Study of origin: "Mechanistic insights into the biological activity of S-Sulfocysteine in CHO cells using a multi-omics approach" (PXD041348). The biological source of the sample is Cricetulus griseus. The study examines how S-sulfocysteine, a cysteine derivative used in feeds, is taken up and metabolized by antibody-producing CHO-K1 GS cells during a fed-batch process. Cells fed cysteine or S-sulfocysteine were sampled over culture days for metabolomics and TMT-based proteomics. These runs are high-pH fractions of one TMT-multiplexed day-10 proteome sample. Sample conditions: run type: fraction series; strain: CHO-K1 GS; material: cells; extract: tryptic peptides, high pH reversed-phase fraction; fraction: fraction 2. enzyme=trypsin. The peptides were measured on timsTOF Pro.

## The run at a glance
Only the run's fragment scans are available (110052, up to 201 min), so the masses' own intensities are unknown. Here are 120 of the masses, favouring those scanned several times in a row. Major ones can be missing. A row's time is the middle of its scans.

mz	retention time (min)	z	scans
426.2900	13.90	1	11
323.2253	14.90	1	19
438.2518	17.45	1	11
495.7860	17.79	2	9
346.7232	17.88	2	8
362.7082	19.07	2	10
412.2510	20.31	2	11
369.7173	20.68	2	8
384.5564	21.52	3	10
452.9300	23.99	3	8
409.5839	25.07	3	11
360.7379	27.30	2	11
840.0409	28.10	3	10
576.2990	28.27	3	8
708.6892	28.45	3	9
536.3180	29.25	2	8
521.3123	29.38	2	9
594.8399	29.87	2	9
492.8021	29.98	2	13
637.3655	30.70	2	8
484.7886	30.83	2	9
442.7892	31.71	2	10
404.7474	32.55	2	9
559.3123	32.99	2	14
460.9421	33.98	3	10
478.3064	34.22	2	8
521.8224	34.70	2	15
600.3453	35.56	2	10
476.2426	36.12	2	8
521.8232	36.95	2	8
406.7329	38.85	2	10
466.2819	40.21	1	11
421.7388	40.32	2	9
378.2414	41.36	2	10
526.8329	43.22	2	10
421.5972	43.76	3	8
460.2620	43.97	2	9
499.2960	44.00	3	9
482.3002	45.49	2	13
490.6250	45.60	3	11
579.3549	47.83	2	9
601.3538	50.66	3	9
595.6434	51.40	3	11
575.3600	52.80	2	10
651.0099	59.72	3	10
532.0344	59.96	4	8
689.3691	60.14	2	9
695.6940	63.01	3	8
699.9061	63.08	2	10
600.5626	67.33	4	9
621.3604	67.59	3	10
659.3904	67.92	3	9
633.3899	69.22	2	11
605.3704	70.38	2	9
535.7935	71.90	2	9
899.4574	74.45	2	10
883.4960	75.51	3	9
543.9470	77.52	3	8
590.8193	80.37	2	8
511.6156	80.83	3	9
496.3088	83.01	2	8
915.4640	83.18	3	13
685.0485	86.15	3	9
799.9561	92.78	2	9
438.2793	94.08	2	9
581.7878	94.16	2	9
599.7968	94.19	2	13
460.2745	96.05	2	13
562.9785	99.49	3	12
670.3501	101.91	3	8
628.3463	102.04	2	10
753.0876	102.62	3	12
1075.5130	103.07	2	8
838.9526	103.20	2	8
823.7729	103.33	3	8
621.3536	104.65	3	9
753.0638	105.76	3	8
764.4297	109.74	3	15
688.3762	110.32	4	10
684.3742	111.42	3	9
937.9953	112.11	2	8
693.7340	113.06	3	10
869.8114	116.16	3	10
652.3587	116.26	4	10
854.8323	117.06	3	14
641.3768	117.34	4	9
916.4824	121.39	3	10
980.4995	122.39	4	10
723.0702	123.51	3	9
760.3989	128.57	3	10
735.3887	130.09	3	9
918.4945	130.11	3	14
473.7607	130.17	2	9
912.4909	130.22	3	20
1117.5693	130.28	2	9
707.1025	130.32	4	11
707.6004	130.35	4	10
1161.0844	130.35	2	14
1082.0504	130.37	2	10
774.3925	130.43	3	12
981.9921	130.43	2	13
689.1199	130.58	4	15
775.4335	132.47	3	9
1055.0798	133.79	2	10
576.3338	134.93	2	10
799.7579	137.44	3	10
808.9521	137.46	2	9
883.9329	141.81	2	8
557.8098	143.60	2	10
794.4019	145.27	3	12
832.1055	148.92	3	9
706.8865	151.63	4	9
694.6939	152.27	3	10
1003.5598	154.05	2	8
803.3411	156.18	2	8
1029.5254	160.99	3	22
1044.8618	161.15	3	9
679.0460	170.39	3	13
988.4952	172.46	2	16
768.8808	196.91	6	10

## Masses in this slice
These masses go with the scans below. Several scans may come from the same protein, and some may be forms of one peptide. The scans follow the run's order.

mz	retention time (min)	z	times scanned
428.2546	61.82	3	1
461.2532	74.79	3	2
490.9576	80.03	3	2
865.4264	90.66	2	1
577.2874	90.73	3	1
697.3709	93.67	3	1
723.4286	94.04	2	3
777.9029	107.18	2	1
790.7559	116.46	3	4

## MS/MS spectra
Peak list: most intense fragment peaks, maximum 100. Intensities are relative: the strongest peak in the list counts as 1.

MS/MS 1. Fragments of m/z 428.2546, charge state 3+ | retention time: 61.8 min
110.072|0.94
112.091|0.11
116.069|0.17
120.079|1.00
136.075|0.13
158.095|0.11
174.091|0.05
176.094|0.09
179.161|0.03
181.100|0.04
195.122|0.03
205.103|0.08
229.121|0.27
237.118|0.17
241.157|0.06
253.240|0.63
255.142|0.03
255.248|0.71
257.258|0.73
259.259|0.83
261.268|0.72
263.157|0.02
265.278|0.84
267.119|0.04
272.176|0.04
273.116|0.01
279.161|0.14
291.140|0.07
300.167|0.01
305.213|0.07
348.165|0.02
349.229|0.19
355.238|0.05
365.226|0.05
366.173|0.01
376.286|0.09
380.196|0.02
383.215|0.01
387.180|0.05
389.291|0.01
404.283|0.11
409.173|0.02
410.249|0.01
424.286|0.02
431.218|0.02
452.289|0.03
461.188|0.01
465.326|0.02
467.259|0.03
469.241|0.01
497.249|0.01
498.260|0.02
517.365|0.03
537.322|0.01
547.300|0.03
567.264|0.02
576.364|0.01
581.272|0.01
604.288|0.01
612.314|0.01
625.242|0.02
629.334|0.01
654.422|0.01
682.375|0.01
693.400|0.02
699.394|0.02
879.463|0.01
Suggested sequence: (tmtpro)-VLHEVEPR
Conf.: 75%
Labelled peaks:
* 110.072 = imm H
* 404.283 = b(1)
* 158.095 = y(1)-NH3
* 376.286 = a(1)
* 305.213 = cleaved tag
* 272.176 = y(2)
* 255.142 = y(2)-NH3
* 517.365 = b(2)
* 654.422 = b(3)
* 879.463 = y(7)
* 629.334 = y(5)

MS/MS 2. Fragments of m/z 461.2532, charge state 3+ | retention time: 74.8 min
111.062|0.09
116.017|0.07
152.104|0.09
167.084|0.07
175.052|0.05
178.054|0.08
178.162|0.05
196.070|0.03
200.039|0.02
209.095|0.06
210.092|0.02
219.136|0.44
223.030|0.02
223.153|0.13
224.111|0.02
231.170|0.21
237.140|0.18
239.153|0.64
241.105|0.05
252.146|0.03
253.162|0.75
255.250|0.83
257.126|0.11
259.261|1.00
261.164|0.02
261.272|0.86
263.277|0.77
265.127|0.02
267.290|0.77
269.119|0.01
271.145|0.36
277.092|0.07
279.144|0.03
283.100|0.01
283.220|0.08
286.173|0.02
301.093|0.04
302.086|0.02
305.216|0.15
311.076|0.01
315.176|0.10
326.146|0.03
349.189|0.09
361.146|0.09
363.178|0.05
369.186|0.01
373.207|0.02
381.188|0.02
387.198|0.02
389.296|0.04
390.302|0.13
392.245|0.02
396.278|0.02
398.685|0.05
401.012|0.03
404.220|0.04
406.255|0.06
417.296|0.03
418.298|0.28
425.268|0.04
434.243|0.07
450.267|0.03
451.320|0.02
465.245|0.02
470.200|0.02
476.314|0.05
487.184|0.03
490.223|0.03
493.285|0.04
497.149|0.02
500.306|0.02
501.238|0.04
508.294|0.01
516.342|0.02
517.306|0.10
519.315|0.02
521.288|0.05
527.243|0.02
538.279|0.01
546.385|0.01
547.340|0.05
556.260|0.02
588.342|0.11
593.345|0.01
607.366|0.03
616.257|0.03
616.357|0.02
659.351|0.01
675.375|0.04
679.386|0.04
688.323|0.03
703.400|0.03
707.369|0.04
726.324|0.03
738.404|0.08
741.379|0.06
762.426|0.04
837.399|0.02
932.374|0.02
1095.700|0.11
Suggested sequence: (tmtpro)-LEC(cam)SALTQR
Conf.: 60%
Labelled peaks:
* 418.298 = b(1)
* 390.302 = a(1)
* 588.342 = y(5)
* 517.306 = y(4)
* 547.340 = b(2)
* 404.220 = y(3)
* 707.369 = b(3)
* 675.375 = y(6)
* 387.198 = y(3)-NH3

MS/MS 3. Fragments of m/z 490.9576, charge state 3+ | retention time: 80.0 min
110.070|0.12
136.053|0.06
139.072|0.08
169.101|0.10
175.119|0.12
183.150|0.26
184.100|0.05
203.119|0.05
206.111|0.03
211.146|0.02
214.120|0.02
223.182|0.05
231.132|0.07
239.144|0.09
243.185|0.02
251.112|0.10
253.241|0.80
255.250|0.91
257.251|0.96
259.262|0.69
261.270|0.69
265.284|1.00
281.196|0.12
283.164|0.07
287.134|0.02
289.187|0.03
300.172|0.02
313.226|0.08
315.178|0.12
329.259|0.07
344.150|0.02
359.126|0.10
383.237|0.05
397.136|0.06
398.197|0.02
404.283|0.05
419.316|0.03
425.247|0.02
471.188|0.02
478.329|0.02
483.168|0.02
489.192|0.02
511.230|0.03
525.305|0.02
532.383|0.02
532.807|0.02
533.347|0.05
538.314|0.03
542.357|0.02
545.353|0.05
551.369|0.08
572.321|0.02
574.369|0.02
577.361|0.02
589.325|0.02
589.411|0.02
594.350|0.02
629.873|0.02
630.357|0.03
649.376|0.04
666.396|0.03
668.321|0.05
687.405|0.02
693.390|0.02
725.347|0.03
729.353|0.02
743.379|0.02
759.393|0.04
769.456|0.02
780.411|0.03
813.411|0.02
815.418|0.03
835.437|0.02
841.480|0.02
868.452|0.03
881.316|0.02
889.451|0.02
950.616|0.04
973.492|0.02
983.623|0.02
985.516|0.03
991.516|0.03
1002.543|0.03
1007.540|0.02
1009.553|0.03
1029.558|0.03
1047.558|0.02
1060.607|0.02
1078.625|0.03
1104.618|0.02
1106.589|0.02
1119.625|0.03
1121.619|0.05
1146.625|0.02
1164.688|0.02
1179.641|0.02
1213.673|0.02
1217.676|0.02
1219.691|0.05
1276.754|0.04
Suggested sequence: no confident match

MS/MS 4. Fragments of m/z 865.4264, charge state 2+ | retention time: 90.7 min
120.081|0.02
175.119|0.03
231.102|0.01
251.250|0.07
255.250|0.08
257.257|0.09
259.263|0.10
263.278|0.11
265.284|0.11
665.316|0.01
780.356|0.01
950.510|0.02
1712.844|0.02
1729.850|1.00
Suggested sequence: (tmtpro)-EAC(cam)DTSFNVNLR
Conf.: 90%
Labelled peaks:
* 1729.850 = precursor
* 175.119 = y(1)
* 950.510 = y(8)
* 120.081 = imm F
* 665.316 = b(3)
* 780.356 = b(4)

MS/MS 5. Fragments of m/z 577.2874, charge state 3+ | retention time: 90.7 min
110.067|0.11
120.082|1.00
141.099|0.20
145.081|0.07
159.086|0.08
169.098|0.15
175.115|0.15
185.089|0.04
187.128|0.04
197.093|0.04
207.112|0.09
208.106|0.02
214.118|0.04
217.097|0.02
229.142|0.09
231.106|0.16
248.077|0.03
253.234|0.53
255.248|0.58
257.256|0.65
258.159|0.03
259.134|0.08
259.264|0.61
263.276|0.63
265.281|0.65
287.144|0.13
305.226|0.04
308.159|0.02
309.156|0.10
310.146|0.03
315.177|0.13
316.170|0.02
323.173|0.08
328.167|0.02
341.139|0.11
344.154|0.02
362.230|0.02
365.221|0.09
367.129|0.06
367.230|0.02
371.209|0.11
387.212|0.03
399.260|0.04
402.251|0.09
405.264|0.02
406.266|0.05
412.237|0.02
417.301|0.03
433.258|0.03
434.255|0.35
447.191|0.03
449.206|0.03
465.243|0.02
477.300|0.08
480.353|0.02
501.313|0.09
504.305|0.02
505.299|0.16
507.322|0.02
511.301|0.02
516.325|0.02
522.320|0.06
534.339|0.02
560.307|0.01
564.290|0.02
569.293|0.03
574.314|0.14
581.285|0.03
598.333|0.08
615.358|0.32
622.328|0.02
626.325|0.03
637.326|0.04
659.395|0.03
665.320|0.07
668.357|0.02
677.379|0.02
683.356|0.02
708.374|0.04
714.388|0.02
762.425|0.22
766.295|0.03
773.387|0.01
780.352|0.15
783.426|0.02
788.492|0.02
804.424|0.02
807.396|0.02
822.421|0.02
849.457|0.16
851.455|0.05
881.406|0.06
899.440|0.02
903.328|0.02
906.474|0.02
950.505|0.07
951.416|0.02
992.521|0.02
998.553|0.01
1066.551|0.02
Same neutral mass as scan 4, in a different charge state and at about the same time. Shared peaks include that scan's b(3), b(4) and y(8).
Suggested sequence: (tmtpro)-EAC(cam)DTSFNVNLR
Conf.: 99%
Labelled peaks:
* 120.082 = imm F
* 434.255 = b(1)
* 615.358 = y(5)
* 762.425 = y(6)
* 505.299 = b(2)
* 849.457 = y(7)
* 780.352 = b(4)
* 402.251 = y(3)
* 501.313 = y(4)
* 477.300 = a(2)
* 598.333 = y(5)-NH3
* 665.320 = b(3)
* 950.505 = y(8)
* 881.406 = b(5)
* 406.266 = a(1)
* 637.326 = a(3)

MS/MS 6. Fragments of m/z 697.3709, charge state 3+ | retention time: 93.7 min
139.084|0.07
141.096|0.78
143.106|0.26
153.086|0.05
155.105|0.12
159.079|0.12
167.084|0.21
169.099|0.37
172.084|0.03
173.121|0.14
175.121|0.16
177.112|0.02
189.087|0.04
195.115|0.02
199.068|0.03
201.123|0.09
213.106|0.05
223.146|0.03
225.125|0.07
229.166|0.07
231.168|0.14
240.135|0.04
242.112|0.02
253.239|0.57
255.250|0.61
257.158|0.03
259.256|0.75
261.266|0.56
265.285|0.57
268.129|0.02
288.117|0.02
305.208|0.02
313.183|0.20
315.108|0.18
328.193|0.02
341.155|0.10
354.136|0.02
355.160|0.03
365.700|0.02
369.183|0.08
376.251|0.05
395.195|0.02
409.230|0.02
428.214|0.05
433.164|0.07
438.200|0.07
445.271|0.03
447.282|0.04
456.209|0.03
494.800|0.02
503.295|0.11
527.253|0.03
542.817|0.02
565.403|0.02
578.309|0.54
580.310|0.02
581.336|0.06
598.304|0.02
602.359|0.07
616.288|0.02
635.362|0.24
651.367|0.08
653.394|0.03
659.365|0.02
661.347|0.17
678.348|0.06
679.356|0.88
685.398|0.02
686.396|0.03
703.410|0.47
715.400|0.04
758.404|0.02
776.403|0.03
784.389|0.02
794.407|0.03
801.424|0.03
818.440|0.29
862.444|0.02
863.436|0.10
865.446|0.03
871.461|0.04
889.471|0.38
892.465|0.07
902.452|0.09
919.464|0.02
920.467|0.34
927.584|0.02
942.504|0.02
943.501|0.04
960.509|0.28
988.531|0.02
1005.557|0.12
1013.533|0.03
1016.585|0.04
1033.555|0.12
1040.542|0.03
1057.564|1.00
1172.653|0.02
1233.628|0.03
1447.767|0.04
Suggested sequence: (tmtpro)-ASDTPSGLPAADTVGTAVR
Conf.: 99%
Labelled peaks:
* 1057.564 = y(11)
* 679.356 = b(4)
* 578.309 = b(3)
* 703.410 = y(7)
* 889.471 = y(9)
* 920.467 = b(7)
* 818.440 = y(8)
* 960.509 = y(10)
* 661.347 = b(4)-H2O
* 175.121 = y(1)
* 1005.557 = a(8)
* 1033.555 = b(8)
* 503.295 = y(5)
* 863.436 = b(6)
* 902.452 = b(7)-H2O
* 201.123 = internal TV
* 651.367 = a(4)
* 602.359 = y(6)
* 892.465 = a(7)
* 376.251 = b(1)
* 943.501 = y(10)-NH3
* 871.461 = y(9)-H2O
* 240.135 = internal PAA
* 456.209 = internal PAADT
* 686.396 = y(7)-NH3
* 1040.542 = y(11)-NH3
* 801.424 = y(8)-NH3
* 355.160 = internal PAAD
* 445.271 = b(2)-H2O
* 776.403 = b(5)
* 257.158 = y(2)-NH3
* 328.193 = y(3)-NH3
* 242.112 = internal PSG
* 685.398 = y(7)-H2O
* 288.117 = internal ADT
* 942.504 = y(10)-H2O
* 758.404 = b(5)-H2O

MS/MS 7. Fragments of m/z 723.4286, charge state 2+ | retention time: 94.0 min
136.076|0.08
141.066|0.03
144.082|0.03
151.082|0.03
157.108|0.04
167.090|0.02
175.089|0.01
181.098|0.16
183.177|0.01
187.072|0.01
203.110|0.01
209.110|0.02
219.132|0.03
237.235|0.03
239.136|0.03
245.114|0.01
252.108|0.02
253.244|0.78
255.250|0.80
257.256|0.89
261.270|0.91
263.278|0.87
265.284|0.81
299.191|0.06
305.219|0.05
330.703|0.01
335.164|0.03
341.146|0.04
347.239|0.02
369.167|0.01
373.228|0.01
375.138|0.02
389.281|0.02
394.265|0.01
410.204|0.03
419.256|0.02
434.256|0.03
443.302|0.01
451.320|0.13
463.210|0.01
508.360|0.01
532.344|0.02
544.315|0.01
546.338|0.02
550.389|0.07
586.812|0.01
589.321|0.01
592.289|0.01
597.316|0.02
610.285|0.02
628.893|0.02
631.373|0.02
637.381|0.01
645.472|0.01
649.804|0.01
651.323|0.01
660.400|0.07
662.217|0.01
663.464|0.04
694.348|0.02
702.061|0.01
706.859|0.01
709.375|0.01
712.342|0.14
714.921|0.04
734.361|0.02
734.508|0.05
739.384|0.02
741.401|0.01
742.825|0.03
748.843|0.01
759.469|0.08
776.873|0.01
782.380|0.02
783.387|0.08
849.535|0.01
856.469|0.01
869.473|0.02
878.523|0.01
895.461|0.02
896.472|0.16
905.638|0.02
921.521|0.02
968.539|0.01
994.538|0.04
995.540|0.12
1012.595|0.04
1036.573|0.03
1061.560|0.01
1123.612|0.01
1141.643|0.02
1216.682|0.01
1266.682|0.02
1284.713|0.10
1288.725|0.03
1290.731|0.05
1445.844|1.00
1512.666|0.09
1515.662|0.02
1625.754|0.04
Suggested sequence: (tmtpro)-EYDALVK(tmtpro)
Conf.: 90%
Labelled peaks:
* 1445.844 = precursor
* 896.472 = b(5)
* 712.342 = b(3)
* 451.320 = y(1)
* 995.540 = b(6)
* 783.387 = b(4)
* 136.076 = imm Y
* 550.389 = y(2)
* 734.508 = y(4)
* 1012.595 = y(6)
* 663.464 = y(3)
* 714.921 = precursor-NH3^2
* 434.256 = b(1)
* 597.316 = b(2)
* 694.348 = b(3)-H2O
* 849.535 = y(5)

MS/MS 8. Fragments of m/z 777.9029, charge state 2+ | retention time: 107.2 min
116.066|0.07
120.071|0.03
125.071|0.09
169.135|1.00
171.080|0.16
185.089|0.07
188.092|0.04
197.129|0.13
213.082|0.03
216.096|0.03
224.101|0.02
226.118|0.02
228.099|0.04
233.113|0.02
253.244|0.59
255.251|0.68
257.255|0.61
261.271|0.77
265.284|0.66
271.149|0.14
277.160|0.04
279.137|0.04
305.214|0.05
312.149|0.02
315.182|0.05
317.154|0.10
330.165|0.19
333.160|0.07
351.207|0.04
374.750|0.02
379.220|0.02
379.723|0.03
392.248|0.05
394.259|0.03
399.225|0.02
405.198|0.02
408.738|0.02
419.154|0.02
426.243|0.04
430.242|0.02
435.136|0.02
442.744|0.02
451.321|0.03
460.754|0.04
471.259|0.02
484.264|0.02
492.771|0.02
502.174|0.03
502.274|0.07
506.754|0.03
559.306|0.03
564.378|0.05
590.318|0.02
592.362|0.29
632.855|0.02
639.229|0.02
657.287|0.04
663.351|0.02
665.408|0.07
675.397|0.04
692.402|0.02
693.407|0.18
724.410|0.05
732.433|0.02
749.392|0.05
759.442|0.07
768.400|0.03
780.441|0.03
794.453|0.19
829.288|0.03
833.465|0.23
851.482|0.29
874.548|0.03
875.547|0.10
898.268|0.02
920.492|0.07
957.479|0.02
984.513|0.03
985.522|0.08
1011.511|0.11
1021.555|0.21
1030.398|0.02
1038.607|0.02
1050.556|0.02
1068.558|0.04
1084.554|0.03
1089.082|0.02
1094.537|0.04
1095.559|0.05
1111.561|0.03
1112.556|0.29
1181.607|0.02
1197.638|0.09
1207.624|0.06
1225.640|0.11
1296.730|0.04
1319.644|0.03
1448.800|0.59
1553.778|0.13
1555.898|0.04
Suggested sequence: (tmtpro)-SSLTTGC(cam)TLPVD
Conf.: 99%
Labelled peaks:
* 592.362 = b(3)
* 1112.556 = b(8)
* 851.482 = b(6)
* 833.465 = b(6)-H2O
* 794.453 = b(5)
* 330.165 = y(3)
* 693.407 = b(4)
* 1225.640 = b(9)
* 1011.511 = b(7)
* 1197.638 = a(9)
* 1207.624 = b(9)-H2O
* 305.214 = cleaved tag
* 392.248 = b(1)
* 675.397 = b(4)-H2O
* 1094.537 = b(8)-H2O
* 233.113 = y(2)

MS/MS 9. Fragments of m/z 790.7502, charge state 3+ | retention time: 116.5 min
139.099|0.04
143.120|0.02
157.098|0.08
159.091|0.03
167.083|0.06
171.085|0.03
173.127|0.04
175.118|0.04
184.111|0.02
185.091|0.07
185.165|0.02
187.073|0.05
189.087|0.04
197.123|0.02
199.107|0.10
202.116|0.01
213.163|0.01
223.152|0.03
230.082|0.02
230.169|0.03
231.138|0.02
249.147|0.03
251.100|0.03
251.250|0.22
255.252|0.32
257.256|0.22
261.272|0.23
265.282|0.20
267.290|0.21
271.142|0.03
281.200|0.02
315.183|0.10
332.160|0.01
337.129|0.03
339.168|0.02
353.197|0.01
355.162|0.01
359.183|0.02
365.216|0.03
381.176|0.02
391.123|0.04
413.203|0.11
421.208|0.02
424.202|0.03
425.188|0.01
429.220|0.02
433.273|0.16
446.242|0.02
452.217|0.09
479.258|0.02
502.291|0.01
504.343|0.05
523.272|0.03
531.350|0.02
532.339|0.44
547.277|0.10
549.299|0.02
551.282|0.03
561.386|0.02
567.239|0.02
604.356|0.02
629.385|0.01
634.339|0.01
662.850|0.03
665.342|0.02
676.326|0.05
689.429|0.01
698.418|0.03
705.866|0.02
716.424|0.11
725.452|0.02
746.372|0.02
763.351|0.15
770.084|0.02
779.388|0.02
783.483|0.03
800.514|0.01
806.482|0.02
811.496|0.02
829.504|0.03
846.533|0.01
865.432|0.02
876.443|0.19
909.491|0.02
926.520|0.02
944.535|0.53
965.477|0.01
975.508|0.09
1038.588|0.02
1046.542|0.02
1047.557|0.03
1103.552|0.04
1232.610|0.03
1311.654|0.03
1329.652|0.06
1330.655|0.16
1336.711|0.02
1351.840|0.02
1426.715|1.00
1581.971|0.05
Suggested sequence: (tmtpro)-GAVPSLDPPEGAVLSETPSSR
Conf.: 99%
Labelled peaks:
* 1426.715 = y(14)
* 944.535 = b(7)
* 532.339 = b(3)
* 876.443 = y(8)
* 433.273 = b(2)
* 763.351 = y(7)
* 413.203 = internal PSLD
* 716.424 = b(5)
* 199.107 = internal TP
* 547.277 = y(5)
* 975.508 = y(9)
* 157.098 = internal PS-CO
* 185.091 = internal PS
* 1329.652 = y(13)
* 167.083 = internal PS-H2O
* 504.343 = a(3)
* 676.326 = y(6)
* 1103.552 = y(11)
* 175.118 = y(1)
* 1311.654 = y(13)-H2O
* 551.282 = internal PPEGAV
* 829.504 = b(6)
* 698.418 = b(5)-H2O
* 1232.610 = y(12)
* 926.520 = b(7)-H2O
* 479.258 = y(9)-H2O^2
* 446.242 = y(4)
* 1046.542 = y(10)
* 665.342 = y(13)^2
* 381.176 = internal PPEG
* 811.496 = b(6)-H2O
* 332.160 = y(3)-NH3
* 355.162 = internal PEGA
* 629.385 = b(4)

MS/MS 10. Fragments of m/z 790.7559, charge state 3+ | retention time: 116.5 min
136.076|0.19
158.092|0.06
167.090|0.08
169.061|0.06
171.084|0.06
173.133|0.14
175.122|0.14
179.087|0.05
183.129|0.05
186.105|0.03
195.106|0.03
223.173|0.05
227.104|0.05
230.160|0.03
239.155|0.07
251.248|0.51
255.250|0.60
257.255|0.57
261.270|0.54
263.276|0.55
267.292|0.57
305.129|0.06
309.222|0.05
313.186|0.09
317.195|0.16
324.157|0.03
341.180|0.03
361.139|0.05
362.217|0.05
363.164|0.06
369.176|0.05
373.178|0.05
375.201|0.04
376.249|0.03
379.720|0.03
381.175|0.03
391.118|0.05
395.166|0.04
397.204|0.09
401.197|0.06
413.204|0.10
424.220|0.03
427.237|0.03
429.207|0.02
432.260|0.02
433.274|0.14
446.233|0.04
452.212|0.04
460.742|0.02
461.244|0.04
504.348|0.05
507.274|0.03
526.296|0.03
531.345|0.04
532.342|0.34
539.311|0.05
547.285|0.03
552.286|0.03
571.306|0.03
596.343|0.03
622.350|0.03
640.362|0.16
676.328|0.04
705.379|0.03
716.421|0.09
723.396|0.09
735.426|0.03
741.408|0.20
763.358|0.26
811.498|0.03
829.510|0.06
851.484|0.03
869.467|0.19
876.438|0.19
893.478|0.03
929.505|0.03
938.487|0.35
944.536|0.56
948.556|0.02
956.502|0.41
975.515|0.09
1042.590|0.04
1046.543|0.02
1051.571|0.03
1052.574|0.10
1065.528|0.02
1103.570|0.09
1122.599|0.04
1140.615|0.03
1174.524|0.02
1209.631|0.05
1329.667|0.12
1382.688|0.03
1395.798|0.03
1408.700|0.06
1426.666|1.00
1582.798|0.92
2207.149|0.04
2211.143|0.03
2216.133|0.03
Same precursor as scan 9 and at about the same time. Recurring here: scan 9's y(5), y(6), y(7), y(8), y(9), y(10), y(11) and y(13).
Suggested sequence: (tmtpro)-GAVPSLDPPEGAVLSETPSSR
Conf.: 99%
Labelled peaks:
* 944.536 = b(7)
* 532.342 = b(3)
* 763.358 = y(7)
* 876.438 = y(8)
* 175.122 = y(1)
* 433.274 = b(2)
* 1329.667 = y(13)
* 413.204 = internal PSLD
* 716.421 = b(5)
* 1103.570 = y(11)
* 975.515 = y(9)
* 829.510 = b(6)
* 1408.700 = y(14)-H2O
* 158.092 = y(1)-NH3
* 504.348 = a(3)
* 373.178 = y(7)-H2O^2
* 676.328 = y(6)
* 452.212 = internal PPEGA
* 446.233 = y(4)
* 552.286 = y(11)^2
* 547.285 = y(5)
* 381.175 = internal PPEG
* 324.157 = internal PPE
* 811.498 = b(6)-H2O
* 429.207 = y(4)-NH3
* 1046.543 = y(10)

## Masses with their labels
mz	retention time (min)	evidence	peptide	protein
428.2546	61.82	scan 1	(tmtpro)-VLHEVEPR (uncertain)	ERCC4, if the peptide is right
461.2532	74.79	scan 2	(tmtpro)-LEC(cam)SALTQR (uncertain)	Rac1, if the peptide is right
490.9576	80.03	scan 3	unassigned	-
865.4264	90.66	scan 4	(tmtpro)-EAC(cam)DTSFNVNLR	Dcxr
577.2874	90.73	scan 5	(tmtpro)-EAC(cam)DTSFNVNLR	Dcxr
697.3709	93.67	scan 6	(tmtpro)-ASDTPSGLPAADTVGTAVR	Rpap1
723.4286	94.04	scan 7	(tmtpro)-EYDALVK(tmtpro)	Myo6
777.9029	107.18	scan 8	(tmtpro)-SSLTTGC(cam)TLPVD	Dcxr
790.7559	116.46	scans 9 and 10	(tmtpro)-GAVPSLDPPEGAVLSETPSSR	Rpap1

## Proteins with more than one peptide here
- Scans 4, 5 and 8: 2 peptides of L-xylulose reductase (Dcxr, G3GXD0). These scans cover residues 98-109 and 227-238 of its 244 residues.
- Scans 6, 9 and 10: 2 peptides of RNA polymerase II associated protein 1 (Rpap1, A0A8C2M462). These scans cover residues 171-191 and 1121-1139 of its 1399 residues.